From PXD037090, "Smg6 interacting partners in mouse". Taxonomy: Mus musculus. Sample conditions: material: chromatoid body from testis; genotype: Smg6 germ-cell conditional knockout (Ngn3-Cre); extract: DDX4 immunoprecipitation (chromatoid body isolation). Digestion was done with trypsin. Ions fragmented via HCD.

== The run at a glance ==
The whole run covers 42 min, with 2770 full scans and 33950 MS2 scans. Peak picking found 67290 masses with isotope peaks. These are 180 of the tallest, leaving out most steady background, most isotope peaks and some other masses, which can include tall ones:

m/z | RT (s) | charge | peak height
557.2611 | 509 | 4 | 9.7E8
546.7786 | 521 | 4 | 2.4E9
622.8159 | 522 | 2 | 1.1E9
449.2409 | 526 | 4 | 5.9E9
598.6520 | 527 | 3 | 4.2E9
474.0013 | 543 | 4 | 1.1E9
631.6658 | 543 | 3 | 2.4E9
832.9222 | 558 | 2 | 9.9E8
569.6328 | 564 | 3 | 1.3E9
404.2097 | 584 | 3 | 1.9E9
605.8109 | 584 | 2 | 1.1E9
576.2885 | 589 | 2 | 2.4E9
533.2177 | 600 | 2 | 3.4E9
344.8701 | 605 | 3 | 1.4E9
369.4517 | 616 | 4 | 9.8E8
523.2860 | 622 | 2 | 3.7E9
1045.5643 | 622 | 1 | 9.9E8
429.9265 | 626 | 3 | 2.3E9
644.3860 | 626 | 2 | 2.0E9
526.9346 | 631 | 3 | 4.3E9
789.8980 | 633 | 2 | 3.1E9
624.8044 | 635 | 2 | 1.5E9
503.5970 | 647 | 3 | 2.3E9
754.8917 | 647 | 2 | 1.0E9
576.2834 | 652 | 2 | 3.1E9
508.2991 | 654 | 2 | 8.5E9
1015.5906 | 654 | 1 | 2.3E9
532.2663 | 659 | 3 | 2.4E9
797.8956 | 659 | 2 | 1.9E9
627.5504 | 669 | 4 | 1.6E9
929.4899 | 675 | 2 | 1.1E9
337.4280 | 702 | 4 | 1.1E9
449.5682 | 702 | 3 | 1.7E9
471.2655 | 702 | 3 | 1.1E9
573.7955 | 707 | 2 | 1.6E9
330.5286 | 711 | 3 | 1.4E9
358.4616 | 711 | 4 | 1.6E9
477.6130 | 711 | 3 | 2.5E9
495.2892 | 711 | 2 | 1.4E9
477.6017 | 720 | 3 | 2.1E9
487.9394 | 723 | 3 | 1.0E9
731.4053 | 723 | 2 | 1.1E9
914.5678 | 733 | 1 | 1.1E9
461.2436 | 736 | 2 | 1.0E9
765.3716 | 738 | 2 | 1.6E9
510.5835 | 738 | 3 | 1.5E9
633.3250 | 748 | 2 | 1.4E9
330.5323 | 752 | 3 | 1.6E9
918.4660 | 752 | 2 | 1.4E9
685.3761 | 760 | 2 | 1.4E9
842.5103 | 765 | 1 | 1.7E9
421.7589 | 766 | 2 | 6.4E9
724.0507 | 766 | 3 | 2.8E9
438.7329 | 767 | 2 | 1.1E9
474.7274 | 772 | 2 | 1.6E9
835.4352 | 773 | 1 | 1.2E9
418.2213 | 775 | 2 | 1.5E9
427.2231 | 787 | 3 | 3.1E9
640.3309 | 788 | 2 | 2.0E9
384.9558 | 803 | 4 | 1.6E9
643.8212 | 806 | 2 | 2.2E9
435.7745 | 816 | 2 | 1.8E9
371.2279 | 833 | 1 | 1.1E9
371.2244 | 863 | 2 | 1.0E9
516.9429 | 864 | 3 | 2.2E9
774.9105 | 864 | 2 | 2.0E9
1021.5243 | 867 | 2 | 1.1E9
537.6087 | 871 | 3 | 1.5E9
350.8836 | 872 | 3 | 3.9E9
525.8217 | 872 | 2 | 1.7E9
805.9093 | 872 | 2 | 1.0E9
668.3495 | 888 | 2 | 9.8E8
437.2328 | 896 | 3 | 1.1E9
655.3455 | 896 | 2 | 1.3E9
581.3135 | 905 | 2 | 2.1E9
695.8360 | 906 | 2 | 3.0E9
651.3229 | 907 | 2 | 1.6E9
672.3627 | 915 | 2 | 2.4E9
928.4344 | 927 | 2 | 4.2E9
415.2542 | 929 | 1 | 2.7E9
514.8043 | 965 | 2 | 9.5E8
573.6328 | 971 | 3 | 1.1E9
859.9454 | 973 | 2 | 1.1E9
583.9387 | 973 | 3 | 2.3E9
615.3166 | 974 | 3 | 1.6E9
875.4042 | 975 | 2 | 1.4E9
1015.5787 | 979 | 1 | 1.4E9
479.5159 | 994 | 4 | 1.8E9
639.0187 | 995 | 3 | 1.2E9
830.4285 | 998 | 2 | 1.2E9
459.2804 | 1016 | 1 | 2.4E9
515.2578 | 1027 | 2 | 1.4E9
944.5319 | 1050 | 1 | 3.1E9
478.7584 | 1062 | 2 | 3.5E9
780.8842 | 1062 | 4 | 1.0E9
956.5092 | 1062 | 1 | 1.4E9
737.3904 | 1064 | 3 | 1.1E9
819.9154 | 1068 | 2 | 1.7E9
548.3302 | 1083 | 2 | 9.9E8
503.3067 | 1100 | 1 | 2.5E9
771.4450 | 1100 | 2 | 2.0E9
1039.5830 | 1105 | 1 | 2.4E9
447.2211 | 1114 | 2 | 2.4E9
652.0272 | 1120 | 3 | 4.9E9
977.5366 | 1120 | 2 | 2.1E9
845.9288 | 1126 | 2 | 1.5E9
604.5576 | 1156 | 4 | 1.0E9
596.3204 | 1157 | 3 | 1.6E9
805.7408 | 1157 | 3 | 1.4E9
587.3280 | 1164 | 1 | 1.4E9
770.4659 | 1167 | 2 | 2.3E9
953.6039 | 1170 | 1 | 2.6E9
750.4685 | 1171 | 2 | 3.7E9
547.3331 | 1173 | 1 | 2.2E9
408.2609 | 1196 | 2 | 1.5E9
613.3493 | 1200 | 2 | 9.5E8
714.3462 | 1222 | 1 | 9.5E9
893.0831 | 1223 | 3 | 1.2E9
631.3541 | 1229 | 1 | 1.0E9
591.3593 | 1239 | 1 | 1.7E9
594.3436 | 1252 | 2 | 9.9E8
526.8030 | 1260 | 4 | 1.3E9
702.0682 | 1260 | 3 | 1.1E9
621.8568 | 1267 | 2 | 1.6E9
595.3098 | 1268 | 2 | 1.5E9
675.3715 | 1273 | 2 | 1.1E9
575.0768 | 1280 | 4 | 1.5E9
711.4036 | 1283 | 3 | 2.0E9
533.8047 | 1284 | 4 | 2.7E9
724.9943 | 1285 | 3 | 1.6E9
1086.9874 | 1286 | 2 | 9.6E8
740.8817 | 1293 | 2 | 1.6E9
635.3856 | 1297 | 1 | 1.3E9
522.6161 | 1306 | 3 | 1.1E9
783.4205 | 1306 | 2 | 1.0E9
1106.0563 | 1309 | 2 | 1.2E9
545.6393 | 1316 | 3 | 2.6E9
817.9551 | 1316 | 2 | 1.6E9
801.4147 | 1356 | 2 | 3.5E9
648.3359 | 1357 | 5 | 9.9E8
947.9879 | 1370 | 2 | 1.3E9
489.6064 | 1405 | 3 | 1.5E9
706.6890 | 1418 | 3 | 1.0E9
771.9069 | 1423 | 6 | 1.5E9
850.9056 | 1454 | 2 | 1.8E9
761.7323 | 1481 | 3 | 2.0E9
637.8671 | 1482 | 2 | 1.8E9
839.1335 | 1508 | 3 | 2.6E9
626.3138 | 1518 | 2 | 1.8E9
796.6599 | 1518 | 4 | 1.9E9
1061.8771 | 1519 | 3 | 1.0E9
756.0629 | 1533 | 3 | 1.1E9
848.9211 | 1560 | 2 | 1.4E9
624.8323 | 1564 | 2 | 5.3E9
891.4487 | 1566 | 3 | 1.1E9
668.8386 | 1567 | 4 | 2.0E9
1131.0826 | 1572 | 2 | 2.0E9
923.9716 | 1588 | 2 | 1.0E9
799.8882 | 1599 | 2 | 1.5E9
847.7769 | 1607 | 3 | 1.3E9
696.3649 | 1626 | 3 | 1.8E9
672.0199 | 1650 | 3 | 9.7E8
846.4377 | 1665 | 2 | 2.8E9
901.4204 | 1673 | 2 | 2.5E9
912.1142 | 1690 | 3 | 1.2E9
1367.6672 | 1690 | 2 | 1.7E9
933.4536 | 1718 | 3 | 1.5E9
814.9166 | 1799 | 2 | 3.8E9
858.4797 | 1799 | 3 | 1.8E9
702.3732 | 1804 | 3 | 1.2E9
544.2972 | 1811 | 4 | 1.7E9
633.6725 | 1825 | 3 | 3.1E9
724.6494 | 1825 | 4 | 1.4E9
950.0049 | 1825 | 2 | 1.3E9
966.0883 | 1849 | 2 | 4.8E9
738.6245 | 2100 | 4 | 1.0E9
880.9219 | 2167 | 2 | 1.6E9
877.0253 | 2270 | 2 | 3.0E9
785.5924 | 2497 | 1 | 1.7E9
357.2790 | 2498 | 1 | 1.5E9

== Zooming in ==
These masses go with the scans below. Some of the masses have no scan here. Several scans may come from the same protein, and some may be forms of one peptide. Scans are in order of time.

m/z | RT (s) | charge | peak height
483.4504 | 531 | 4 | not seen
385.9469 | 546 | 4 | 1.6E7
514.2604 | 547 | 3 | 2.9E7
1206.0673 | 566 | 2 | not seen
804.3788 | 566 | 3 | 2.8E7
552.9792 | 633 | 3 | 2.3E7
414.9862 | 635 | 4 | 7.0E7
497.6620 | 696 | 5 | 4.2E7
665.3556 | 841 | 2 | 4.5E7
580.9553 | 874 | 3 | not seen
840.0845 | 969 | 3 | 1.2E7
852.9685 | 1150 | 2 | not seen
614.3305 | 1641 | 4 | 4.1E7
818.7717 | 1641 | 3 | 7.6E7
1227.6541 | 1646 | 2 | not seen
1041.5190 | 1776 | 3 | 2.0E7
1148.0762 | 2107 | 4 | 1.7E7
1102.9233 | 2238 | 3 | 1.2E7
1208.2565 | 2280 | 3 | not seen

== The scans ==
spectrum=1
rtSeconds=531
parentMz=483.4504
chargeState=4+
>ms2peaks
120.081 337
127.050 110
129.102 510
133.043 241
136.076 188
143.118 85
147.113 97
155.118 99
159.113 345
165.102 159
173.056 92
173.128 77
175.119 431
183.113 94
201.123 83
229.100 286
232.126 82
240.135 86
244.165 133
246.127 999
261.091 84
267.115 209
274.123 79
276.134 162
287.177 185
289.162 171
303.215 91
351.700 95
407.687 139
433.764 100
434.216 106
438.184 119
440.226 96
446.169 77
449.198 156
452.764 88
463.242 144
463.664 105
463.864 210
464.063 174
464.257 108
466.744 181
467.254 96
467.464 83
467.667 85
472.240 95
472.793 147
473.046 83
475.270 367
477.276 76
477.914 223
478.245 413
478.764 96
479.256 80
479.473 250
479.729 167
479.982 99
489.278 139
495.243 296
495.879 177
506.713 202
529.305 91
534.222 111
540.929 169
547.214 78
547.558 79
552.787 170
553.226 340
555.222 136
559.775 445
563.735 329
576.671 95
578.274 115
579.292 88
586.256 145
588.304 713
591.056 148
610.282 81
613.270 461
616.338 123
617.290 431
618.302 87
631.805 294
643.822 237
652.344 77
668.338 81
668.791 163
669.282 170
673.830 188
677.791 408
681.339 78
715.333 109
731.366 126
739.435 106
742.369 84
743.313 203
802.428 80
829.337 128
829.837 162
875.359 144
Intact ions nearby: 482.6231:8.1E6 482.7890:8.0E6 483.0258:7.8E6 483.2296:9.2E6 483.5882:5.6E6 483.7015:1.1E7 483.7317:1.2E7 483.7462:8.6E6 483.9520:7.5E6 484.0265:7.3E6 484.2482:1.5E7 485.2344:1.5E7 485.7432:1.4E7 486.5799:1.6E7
Labelled peaks: 175.119 y1, 303.215 y2, 463.242 y3, 232.126 y3++, 578.274 y4, 715.333 y5, 875.359 y6, 438.184 y6++, 506.713 y7++, 563.735 y8++, 613.270 y9++, 677.791 y10++, 743.313 y11++, 495.879 y11+++, 534.222 y12+++, 829.337 y13++, 553.226 y13+++, 274.123 b2, 446.169 b4, 555.222 y8-NH3++, 668.791 y10-H2O++, 669.282 y10-NH3++, 133.043 a1, 246.127 a2, 829.837 y13++ isotope
Candidate sequences:
* C(+57.02)LGDMEVNHC(+57.02)HDC(+57.02)KR - 99%
Protein: FYVE and coiled-coil domain-containing protein 1 (Fyco1, Q8VDC1)

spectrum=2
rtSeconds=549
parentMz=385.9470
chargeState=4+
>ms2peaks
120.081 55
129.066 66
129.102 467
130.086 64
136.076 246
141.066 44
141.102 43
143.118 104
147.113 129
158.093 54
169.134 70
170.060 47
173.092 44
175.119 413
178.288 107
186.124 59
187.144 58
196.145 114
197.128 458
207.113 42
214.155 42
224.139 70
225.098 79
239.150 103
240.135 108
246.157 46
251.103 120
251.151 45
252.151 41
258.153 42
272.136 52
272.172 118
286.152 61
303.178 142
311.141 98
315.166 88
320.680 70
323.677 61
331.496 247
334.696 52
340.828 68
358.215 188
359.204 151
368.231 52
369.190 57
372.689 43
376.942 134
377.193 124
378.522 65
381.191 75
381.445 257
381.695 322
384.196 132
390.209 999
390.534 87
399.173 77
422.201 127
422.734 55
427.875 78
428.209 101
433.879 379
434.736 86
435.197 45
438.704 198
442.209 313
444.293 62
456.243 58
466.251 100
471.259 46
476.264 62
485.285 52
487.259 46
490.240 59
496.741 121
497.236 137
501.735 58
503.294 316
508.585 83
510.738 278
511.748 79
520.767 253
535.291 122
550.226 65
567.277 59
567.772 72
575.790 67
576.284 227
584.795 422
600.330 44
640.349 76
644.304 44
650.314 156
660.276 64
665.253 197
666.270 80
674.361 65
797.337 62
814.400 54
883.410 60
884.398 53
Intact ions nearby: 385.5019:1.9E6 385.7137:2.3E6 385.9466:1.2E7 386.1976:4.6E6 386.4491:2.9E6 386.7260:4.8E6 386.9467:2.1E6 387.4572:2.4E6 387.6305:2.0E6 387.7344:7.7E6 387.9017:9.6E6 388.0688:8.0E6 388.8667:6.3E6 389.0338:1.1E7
Labelled peaks: 175.119 y1, 303.178 y2, 390.209 y3, 503.294 y4, 252.151 y4++, 640.349 y5, 320.680 y5++, 456.243 y7++, 520.767 y8++, 584.795 y9++, 650.314 y10++, 433.879 y10+++, 576.284 b9++, 158.093 y1-NH3, 286.152 y2-NH3, 485.285 y4-H2O, 369.190 y6-H2O++, 575.790 y9-H2O++, 224.139 b2-H2O, 883.410 b7-H2O, 884.398 b7-NH3, 442.209 b7-H2O++, 510.738 b8-H2O++, 567.277 b9-H2O++, 567.772 b9-NH3++, 214.155 a2, 381.445 prec-H2O++++, 251.151 internal HL, 272.136 internal RD, 381.695 prec-H2O++++ isotope
Candidate sequences:
* QLMQERDHLSQR - 99%
Protein: FYVE and coiled-coil domain-containing protein 1 (Fyco1, Q8VDC1)

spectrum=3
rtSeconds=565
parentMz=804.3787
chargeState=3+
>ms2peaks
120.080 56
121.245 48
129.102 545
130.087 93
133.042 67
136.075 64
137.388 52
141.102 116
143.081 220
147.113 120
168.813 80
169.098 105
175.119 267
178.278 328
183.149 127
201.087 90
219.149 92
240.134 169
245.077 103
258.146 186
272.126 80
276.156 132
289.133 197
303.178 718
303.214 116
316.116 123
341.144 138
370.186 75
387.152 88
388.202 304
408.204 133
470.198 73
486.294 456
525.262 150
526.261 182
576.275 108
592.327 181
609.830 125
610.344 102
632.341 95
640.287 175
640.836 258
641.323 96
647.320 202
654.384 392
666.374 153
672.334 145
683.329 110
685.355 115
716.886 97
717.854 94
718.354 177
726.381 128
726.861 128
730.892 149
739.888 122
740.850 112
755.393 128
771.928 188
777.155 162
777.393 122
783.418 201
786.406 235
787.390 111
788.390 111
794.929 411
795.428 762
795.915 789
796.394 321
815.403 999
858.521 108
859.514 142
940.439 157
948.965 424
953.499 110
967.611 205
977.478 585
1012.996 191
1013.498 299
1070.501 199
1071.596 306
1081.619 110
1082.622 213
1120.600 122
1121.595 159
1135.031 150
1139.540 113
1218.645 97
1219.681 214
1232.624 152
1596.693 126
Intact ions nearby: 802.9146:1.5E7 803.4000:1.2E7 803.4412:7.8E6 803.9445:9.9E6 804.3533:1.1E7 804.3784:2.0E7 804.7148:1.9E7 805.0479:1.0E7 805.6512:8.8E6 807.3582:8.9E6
Labelled peaks: 175.119 y1, 303.178 y2, 576.275 y5, 647.320 y6, 718.354 y7, 815.403 y8, 408.204 y8++, 948.965 y18++, 977.478 y19++, 1012.996 y20++, 1070.501 y21++, 1135.031 y22++, 143.081 b2, 272.126 b3, 387.152 b4, 1139.540 b12, 940.439 y18-NH3++, 240.134 internal PAA, 316.116 internal AED, 341.144 internal DAGP, 1013.498 y20++ isotope
Candidate sequences:
* AAEDAGPAQTRAEEAQPAAGTDQR - 99%
Protein: RRM domain-containing protein (Hnrnpll, Q3UXJ3)

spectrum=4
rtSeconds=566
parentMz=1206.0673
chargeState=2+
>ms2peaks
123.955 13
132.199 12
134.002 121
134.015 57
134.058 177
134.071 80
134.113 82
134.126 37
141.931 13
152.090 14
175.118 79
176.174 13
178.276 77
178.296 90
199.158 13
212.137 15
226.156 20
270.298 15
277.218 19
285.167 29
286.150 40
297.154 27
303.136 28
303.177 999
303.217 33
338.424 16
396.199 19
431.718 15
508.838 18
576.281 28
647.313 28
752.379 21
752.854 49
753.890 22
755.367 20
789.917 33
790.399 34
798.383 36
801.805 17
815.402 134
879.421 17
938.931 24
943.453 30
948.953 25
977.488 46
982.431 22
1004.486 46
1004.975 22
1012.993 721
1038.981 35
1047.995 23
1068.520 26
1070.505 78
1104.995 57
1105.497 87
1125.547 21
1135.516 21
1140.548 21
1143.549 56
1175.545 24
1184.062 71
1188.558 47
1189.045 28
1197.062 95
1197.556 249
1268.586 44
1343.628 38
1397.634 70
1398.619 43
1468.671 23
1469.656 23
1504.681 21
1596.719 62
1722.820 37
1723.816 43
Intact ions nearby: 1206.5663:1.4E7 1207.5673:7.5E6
The same neutral mass as scan 3, at another charge and at about the same time. Recurring here: that scan's y2, y5, y6, y8, y18++, y19++, y20++ and y21++.
Labelled peaks: 175.118 y1, 303.177 y2, 576.281 y5, 647.313 y6, 815.402 y8, 943.453 y9, 1143.549 y11, 1343.628 y13, 948.953 y18++, 977.488 y19++, 1012.993 y20++, 1070.505 y21++, 1068.520 b11, 1268.586 b13, 1397.634 b14, 1468.671 b15, 1596.719 b16, 285.167 y2-H2O, 286.150 y2-NH3, 798.383 y8-NH3, 1125.547 y11-H2O, 1004.486 y20-NH3++, 1197.062 prec-H2O++, 1197.556 prec-NH3++, 297.154 internal PAQ
Candidate sequences:
* AAEDAGPAQTRAEEAQPAAGTDQR - 99%
Protein: RRM domain-containing protein (Hnrnpll, Q3UXJ3)

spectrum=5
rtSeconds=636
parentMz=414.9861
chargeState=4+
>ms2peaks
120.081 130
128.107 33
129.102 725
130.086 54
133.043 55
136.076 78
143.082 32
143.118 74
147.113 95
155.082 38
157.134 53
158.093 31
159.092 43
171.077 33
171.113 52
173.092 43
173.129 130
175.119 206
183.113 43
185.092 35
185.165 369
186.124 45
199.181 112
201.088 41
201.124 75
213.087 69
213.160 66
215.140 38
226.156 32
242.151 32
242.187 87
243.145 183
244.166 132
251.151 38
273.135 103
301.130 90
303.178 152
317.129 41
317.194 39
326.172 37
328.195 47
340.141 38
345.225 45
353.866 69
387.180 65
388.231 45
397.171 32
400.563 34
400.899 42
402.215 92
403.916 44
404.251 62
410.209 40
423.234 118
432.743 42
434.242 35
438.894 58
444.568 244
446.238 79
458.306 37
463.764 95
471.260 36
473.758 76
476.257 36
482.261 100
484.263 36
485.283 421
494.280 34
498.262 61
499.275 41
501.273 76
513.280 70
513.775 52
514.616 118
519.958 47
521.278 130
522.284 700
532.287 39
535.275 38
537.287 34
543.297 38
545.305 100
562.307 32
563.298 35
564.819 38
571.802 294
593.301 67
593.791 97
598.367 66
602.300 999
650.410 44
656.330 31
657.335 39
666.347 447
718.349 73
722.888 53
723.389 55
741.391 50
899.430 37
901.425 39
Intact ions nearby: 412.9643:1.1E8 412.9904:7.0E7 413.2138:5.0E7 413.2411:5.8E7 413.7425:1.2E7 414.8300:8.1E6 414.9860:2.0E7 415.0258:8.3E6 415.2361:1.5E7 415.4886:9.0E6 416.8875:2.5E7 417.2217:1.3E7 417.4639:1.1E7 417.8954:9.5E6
Labelled peaks: 175.119 y1, 303.178 y2, 545.305 y4, 423.234 y7++, 473.758 y8++, 522.284 y9++, 602.300 y10++, 666.347 y11++, 444.568 y11+++, 722.888 y12++, 482.261 y12+++, 519.958 y13+++, 213.160 b2, 158.093 y1-NH3, 513.280 y9-H2O++, 513.775 y9-NH3++, 593.791 y10-NH3++, 657.335 y11-H2O++, 185.165 a2, 242.187 internal IK, 402.215 internal IKC(+57.02), 133.043 Imm-C(cam), 723.389 y12++ isotope
Candidate sequences:
* VIIKC(+57.02)PTSGRLEQR - 99%
Protein: Aspartyl aminopeptidase (Dnpep, Q9Z2W0)

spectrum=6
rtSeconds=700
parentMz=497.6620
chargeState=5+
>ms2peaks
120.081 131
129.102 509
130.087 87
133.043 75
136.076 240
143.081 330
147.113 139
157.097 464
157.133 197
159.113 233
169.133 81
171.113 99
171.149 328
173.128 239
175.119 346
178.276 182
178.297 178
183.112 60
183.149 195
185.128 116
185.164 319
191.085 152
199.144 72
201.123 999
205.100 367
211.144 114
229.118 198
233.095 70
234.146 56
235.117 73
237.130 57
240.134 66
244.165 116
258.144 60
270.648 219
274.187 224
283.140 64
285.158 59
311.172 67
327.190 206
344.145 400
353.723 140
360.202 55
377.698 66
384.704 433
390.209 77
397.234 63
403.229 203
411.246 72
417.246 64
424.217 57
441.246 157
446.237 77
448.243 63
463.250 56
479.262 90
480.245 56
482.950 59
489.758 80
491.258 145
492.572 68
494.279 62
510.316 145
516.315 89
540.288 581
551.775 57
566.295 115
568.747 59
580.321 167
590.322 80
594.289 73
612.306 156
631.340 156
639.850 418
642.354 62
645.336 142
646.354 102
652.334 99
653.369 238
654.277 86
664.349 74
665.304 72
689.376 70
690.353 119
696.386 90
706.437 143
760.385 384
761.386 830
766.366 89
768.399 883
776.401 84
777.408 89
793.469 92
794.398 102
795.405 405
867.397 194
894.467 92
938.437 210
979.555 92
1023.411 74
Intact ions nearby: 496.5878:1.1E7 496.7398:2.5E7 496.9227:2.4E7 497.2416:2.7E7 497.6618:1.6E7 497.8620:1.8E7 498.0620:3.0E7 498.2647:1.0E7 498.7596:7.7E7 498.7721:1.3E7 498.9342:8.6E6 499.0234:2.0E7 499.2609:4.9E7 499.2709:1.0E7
Labelled peaks: 175.119 y1, 274.187 y2, 411.246 y3, 510.316 y4, 706.437 y6, 353.723 y6++, 793.469 y7, 397.234 y7++, 979.555 y9, 327.190 y9+++, 494.279 y13+++, 580.321 y17+++, 938.437 b19++, 191.085 a2
Candidate sequences:
* SMPLSTEGGGSHHKVSVSPVVHVR - 90%
Protein: Heterogeneous nuclear ribonucleoprotein L-like (Hnrnpll, Q921F4)

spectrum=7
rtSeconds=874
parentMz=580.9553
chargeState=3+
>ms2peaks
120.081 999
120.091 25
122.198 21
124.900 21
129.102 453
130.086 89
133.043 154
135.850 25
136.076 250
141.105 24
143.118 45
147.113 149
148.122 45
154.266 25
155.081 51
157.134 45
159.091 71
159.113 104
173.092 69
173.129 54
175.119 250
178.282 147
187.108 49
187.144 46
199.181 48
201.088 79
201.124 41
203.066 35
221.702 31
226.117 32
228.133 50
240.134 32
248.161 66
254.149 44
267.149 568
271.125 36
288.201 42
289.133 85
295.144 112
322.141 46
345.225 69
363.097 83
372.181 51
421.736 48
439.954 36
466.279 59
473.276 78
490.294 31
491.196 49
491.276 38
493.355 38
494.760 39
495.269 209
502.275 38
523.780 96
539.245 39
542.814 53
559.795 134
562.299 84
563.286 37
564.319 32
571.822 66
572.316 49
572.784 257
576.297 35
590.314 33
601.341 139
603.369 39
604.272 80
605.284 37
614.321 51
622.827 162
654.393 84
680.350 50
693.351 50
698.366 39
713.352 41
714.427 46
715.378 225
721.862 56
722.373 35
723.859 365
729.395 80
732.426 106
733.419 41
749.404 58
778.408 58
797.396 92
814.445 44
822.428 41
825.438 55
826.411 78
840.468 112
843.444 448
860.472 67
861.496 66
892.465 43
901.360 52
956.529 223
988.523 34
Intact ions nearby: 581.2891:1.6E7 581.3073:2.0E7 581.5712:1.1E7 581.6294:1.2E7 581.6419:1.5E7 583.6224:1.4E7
Labelled peaks: 175.119 y1, 288.201 y2, 345.225 y3, 473.276 y4, 601.341 y6, 715.378 y7, 843.444 y8, 956.529 y9, 542.814 y10++, 622.827 y11++, 680.350 y12++, 723.859 y13++, 797.396 y14++, 295.144 b2, 698.366 y7-NH3, 826.411 y8-NH3, 614.321 y11-NH3++, 267.149 a2, 203.066 internal SD, 289.133 internal C(+57.02)K, 363.097 internal SDC(+57.02), 120.081 Imm-F, 133.043 Imm-C(cam)
Candidate sequences:
* FFSDC(+57.02)KIQNGAQGIR - 99%
Protein: Heterogeneous nuclear ribonucleoprotein H (Hnrnph1, O35737)

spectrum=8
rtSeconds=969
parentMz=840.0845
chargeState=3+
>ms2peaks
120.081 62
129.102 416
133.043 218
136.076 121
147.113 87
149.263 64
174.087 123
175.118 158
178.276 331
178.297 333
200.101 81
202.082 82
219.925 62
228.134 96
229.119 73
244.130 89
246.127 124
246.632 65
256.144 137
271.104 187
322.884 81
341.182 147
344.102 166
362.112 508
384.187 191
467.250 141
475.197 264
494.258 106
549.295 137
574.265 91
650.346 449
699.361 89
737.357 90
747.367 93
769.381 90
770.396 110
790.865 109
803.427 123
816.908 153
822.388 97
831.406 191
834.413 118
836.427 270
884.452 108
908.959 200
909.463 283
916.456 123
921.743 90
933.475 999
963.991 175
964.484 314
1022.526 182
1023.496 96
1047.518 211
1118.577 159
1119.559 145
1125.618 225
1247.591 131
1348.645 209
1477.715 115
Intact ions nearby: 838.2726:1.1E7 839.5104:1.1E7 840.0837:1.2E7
Labelled peaks: 175.118 y1, 549.295 y5, 650.346 y6, 836.427 y7, 933.475 y8, 1047.518 y9, 1247.591 y11, 1348.645 y12, 908.959 y16++, 1022.526 y18++, 202.082 b2, 362.112 b3, 475.197 b4, 574.265 b5, 916.456 y8-NH3, 963.991 y17-H2O++, 964.484 y17-NH3++, 344.102 b3-H2O, 174.087 a2, 834.413 prec-NH3+++, 228.134 internal VQ, 244.130 internal DK, 341.182 internal PDK, 699.361 internal PDKKTE, 133.043 Imm-C(cam), 909.463 y16++ isotope
Candidate sequences:
* NSC(+57.02)LVQPDKKTEANPWTSSLSR - 99%
Protein: Tudor domain-containing protein 5 (Tdrd5, Q5VCS6)

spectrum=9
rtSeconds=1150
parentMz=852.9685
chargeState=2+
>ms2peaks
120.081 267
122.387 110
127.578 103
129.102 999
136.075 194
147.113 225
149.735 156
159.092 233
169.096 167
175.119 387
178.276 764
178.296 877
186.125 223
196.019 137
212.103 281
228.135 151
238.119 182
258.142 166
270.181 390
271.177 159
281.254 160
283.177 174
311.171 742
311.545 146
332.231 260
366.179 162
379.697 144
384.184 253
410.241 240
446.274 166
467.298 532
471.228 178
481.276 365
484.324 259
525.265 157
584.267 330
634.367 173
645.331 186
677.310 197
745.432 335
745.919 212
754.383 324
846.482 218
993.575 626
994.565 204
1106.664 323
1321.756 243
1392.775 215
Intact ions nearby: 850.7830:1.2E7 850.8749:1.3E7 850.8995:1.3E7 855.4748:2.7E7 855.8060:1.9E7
Labelled peaks: 147.113 y1, 332.231 y3, 993.575 y9, 1106.664 y10, 1321.756 y12, 1392.775 y13, 745.432 y14++, 384.184 b5, 471.228 b6, 129.102 y1-H2O, 366.179 b5-H2O, 270.181 internal LVG, 120.081 Imm-F
Candidate sequences:
* AGSPASQLFTSNLVGKK - 99%
Protein: Tudor domain-containing protein 5 (Tdrd5, Q5VCS6)

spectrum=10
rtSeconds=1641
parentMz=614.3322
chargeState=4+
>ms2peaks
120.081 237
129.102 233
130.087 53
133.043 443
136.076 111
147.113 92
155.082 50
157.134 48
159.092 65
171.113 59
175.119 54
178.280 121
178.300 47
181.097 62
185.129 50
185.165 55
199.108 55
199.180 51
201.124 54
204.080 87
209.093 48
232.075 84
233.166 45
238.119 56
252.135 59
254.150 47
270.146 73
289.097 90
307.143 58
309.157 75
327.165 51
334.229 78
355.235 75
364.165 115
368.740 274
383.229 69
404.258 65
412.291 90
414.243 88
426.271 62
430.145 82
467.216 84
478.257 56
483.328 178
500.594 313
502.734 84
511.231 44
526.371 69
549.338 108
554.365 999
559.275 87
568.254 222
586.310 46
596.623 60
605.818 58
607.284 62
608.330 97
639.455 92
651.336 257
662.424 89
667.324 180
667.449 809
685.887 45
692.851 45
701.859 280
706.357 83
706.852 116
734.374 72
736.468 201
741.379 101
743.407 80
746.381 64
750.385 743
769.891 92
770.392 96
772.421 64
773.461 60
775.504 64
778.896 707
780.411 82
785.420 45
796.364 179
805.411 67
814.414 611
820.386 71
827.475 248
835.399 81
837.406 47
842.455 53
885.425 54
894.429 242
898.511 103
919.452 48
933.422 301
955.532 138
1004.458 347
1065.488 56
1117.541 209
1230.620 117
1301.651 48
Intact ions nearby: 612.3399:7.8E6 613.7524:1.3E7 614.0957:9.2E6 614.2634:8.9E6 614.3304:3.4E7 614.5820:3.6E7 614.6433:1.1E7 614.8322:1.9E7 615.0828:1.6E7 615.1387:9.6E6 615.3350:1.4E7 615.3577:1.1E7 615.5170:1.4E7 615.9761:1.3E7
Labelled peaks: 147.113 y1, 307.143 y2, 364.165 y3, 511.231 y4, 568.254 y5, 667.324 y6, 796.364 y7, 933.422 y8, 467.216 y8++, 1004.458 y9, 502.734 y9++, 1117.541 y10, 559.275 y10++, 1230.620 y11, 651.336 y12++, 701.859 y13++, 750.385 y14++, 500.594 y14+++, 778.896 y15++, 814.414 y16++, 894.429 y17++, 596.623 y17+++, 412.291 b4, 483.328 b5, 554.365 b6, 667.449 b7, 334.229 b7++, 827.475 b8, 414.243 b8++, 898.511 b9, 955.532 b10, 129.102 y1-H2O, 130.087 y1-NH3, 692.851 y13-H2O++, 741.379 y14-H2O++, 769.891 y15-H2O++, 805.411 y16-H2O++, 885.425 y17-H2O++, 526.371 a6, 639.455 a7, 155.082 internal GP, 157.134 internal IA-CO, 171.113 internal GL, 181.097 internal PT-H2O, 185.129 internal IA, 199.108 internal PT, 204.080 internal C(+57.02)A-CO, 232.075 internal C(+57.02)A, 252.135 internal PTA-H2O, 270.146 internal PTA, 289.097 internal C(+57.02)AG, 327.165 internal AGPT, 355.235 internal GLIA, 383.229 internal PTAL, 120.081 Imm-F, 133.043 Imm-C(cam), 770.392 y15-H2O++ isotope
Candidate sequences:
* KGLIAAIC(+57.02)AGPTALLAHEVGFGC(+57.02)K - 99%
Protein: Parkinson disease protein 7 homolog (Park7, Q99LX0)

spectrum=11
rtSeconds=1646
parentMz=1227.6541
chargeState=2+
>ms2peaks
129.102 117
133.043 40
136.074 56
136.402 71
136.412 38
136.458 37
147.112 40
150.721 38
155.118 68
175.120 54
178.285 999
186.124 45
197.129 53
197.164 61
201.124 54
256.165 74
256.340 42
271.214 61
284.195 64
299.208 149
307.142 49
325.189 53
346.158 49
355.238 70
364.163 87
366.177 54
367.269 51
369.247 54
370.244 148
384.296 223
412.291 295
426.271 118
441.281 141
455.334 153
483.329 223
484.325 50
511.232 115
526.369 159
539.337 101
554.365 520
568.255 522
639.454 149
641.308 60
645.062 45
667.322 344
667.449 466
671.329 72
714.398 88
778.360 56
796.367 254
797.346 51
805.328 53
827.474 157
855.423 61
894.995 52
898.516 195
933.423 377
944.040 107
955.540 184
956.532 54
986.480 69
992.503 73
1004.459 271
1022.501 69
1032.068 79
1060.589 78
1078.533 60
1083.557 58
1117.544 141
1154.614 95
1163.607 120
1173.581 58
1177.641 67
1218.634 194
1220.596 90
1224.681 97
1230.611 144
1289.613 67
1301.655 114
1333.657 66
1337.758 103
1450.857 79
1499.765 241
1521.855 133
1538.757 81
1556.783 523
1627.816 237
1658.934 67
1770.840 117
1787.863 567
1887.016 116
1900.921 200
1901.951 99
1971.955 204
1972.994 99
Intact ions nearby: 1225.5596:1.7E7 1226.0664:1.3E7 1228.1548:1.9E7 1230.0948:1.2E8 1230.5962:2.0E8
Same neutral mass as scan 10, in a different charge state and at about the same time. Recurring here: scan 10's y4, y5, y6, y7, y8, y9, y10 and y11.
Labelled peaks: 147.112 y1, 307.142 y2, 364.163 y3, 511.232 y4, 568.255 y5, 667.322 y6, 796.367 y7, 933.423 y8, 1004.459 y9, 1117.544 y10, 1230.611 y11, 1301.655 y12, 1499.765 y14, 1556.783 y15, 1627.816 y16, 1787.863 y17, 1900.921 y18, 1971.955 y19, 986.480 y19++, 1078.533 y21++, 1163.607 y23++, 186.124 b2, 299.208 b3, 412.291 b4, 483.329 b5, 554.365 b6, 667.449 b7, 827.474 b8, 898.516 b9, 955.540 b10, 1224.681 b13, 1337.758 b14, 1450.857 b15, 1521.855 b16, 1658.934 b17, 1887.016 b19, 944.040 b19++, 1154.614 b23++, 129.102 y1-H2O, 778.360 y7-H2O, 1538.757 y15-H2O, 1770.840 y17-NH3, 271.214 a3, 384.296 a4, 455.334 a5, 526.369 a6, 639.454 a7, 1218.634 prec-H2O++, 256.165 internal IAA, 284.195 internal GLI, 366.177 internal HEV, 369.247 internal LIAA, 133.043 Imm-C(cam)
Candidate sequences:
* KGLIAAIC(+57.02)AGPTALLAHEVGFGC(+57.02)K - 99%
Protein: Parkinson disease protein 7 homolog (Park7, Q99LX0)

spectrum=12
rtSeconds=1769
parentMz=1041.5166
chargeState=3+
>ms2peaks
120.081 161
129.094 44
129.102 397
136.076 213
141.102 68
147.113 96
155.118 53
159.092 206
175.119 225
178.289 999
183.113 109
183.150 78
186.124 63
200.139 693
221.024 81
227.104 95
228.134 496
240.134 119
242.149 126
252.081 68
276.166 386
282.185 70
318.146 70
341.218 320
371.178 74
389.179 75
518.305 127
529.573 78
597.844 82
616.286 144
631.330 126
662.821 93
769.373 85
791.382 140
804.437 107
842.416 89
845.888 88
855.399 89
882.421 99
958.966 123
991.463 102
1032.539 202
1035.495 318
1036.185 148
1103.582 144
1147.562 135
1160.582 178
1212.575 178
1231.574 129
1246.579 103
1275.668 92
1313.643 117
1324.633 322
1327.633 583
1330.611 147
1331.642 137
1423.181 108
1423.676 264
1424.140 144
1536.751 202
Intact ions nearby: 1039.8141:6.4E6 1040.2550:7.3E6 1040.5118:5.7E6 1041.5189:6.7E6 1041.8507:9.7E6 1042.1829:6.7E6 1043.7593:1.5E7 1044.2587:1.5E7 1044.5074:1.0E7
Labelled peaks: 147.113 y1, 855.399 y7, 1324.633 y11, 662.821 y11++, 769.373 y13++, 1327.633 y22++, 228.134 b2, 341.218 b3, 129.102 y1-H2O, 842.416 y14-NH3++, 200.139 a2, 1035.495 prec-H2O+++, 120.081 Imm-F, 136.076 Imm-Y
Candidate sequences:
* NIIQPPSC(+57.02)VLHYYNVPLC(+57.02)VTEETFTK - 90%
Protein: Heterogeneous nuclear ribonucleoprotein L-like (Hnrnpll, Q921F4)

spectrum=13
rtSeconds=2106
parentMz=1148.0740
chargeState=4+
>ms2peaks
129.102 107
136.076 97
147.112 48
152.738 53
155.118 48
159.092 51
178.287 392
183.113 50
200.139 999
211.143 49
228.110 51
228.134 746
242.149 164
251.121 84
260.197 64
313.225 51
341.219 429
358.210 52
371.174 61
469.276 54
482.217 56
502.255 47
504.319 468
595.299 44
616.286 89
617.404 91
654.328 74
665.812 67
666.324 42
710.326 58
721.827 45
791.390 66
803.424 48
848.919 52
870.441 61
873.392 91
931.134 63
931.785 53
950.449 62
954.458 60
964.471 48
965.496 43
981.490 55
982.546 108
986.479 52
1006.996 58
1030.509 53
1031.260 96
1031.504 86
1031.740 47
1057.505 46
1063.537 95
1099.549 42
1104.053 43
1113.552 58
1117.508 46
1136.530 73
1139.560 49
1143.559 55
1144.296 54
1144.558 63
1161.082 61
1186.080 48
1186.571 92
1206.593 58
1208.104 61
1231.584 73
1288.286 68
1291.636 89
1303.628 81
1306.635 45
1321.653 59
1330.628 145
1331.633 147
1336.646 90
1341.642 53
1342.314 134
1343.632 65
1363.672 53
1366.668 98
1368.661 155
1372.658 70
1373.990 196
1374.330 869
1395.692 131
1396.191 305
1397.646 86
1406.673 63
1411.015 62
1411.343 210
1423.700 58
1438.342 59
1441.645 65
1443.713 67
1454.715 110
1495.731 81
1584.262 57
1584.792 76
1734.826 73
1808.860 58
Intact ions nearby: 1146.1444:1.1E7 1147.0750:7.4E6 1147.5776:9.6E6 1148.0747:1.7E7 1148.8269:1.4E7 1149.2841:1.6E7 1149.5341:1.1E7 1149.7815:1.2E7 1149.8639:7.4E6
Labelled peaks: 147.112 y1, 260.197 y2, 504.319 y4, 617.404 y5, 1161.082 y19++, 1395.692 y23++, 1341.642 y33+++, 1373.990 y34+++, 228.134 b2, 341.219 b3, 469.276 b4, 1443.713 b36+++, 129.102 y1-H2O, 200.139 a2, 313.225 a3, 1143.559 prec-NH3++++, 358.210 internal LPF, 371.174 internal PLC(+57.02), 654.328 internal PPSC(+57.02)VL, 136.076 Imm-Y, 1374.330 y34+++ isotope, 1396.191 y23++ isotope
Candidate sequences:
* NIIQPPSC(+57.02)VLHYYNVPLC(+57.02)VTEETFTKLC(+57.02)NDHEVLPFIK via the M+1 peak - 60%
* NIIQPPSC(+57.02)VLHYYNVPLC(+57.02)VTEETFTKLC(+57.02)N(+0.98)DHEVLPFIK - 20%
* NIIQPPSC(+57.02)VLHYYN(+0.98)VPLC(+57.02)VTEETFTKLC(+57.02)NDHEVLPFIK - 5%
The extra dalton could be deamidation or an isotope peak.
Protein: Heterogeneous nuclear ribonucleoprotein L-like (Hnrnpll, Q921F4)

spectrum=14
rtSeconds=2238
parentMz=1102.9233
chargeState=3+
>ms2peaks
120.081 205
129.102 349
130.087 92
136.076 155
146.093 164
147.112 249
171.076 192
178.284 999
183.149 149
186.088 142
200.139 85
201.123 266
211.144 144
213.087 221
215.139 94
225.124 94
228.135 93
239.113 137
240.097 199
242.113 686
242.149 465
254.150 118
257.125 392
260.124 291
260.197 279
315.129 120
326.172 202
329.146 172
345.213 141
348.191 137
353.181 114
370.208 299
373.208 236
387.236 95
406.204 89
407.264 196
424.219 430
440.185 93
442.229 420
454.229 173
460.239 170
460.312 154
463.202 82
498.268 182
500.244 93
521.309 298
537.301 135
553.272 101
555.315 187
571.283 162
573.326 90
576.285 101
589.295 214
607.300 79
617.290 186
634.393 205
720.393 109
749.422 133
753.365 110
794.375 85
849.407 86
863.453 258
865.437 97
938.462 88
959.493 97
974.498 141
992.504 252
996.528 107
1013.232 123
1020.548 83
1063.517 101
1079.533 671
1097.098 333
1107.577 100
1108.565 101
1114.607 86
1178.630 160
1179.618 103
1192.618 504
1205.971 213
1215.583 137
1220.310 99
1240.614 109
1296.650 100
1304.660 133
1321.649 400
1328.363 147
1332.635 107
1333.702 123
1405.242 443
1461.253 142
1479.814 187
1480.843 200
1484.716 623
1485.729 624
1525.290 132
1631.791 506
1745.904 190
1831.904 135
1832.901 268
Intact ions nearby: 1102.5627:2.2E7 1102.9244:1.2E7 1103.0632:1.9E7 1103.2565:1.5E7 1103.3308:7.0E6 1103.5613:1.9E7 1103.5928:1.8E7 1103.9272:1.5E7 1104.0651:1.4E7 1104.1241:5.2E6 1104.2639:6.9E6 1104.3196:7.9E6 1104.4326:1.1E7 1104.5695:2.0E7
Labelled peaks: 147.112 y1, 260.197 y2, 460.312 y4, 1097.098 y19++, 1178.630 y20++, 1405.242 y24++, 242.149 b2, 370.208 b3, 498.268 b4, 129.102 y1-H2O, 130.087 y1-NH3, 225.124 b2-NH3, 353.181 b3-NH3, 120.081 Imm-F, 136.076 Imm-Y
Candidate sequences:
* IQQQPDLQYPLDSSTLPKLEEFYISLIK - 90%
Protein: Tudor domain-containing protein 5 (Tdrd5, Q5VCS6)

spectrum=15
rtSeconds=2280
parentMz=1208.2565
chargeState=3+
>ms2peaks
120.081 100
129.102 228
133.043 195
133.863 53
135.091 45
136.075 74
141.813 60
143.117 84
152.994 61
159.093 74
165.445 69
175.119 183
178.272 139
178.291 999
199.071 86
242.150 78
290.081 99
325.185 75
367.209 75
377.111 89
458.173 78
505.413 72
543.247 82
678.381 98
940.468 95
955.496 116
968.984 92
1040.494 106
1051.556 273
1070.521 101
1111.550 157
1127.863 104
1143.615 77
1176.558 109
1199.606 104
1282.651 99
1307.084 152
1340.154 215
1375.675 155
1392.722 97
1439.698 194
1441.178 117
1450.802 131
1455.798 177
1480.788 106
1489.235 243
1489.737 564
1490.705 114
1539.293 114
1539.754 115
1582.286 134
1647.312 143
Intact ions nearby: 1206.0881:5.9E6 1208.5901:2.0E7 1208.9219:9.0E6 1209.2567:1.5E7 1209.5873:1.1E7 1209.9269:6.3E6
Labelled peaks: 175.119 y1, 1111.550 y18++, 1439.698 y24++, 1489.235 y25++, 1582.286 y27++, 143.117 a2, 120.081 Imm-F, 133.043 Imm-C(cam), 136.075 Imm-Y, 1489.737 y25++ isotope
Candidate sequences:
* GLC(+57.02)ESVVEADLVEALEKFGTIC(+57.02)YVMMMPFKR - 60%
Protein: Heterogeneous nuclear ribonucleoprotein L-like (Hnrnpll, Q921F4), if the peptide is right

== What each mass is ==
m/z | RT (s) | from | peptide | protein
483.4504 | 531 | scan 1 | C(+57.02)LGDMEVNHC(+57.02)HDC(+57.02)KR | Fyco1
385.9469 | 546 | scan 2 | QLMQERDHLSQR | Fyco1
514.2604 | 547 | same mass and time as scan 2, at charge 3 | QLMQERDHLSQR | Fyco1
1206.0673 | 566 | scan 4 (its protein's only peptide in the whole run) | AAEDAGPAQTRAEEAQPAAGTDQR | Hnrnpll (rests on one peptide)
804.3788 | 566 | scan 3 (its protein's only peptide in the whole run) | AAEDAGPAQTRAEEAQPAAGTDQR | Hnrnpll (rests on one peptide)
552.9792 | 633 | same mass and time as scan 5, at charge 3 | VIIKC(+57.02)PTSGRLEQR | Dnpep
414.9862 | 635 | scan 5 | VIIKC(+57.02)PTSGRLEQR | Dnpep
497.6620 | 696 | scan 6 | SMPLSTEGGGSHHKVSVSPVVHVR | Hnrnpll
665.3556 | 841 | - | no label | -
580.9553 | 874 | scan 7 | FFSDC(+57.02)KIQNGAQGIR | Hnrnph1
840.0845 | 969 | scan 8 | NSC(+57.02)LVQPDKKTEANPWTSSLSR | Tdrd5
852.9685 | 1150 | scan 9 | AGSPASQLFTSNLVGKK | Tdrd5
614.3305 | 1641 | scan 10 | KGLIAAIC(+57.02)AGPTALLAHEVGFGC(+57.02)K | Park7
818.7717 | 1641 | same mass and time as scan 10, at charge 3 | KGLIAAIC(+57.02)AGPTALLAHEVGFGC(+57.02)K | Park7
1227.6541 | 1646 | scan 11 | KGLIAAIC(+57.02)AGPTALLAHEVGFGC(+57.02)K | Park7
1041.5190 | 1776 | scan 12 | NIIQPPSC(+57.02)VLHYYNVPLC(+57.02)VTEETFTK | Hnrnpll
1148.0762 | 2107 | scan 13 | NIIQPPSC(+57.02)VLHYYNVPLC(+57.02)VTEETFTKLC(+57.02)NDHEVLPFIK via the M+1 peak (uncertain) | Hnrnpll
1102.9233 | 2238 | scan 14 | IQQQPDLQYPLDSSTLPKLEEFYISLIK | Tdrd5
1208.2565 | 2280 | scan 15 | GLC(+57.02)ESVVEADLVEALEKFGTIC(+57.02)YVMMMPFKR (uncertain) | Hnrnpll, if the peptide is right

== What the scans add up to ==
- Scans 1 and 2: 2 peptides of FYVE and coiled-coil domain-containing protein 1 (Fyco1, Q8VDC1). These scans cover residues 529-540 and 1129-1143 of its 1437 residues.
- Scans 6, 12 and 13: 3 peptides of Heterogeneous nuclear ribonucleoprotein L-like (Hnrnpll, Q921F4). These scans cover residues 107-130 and 496-533 of its 591 residues. Scan 15 may belong here too.
- Scans 8, 9 and 14: 3 peptides of Tudor domain-containing protein 5 (Tdrd5, Q5VCS6). These scans cover residues 380-401, 807-823 and 880-907 of its 1040 residues.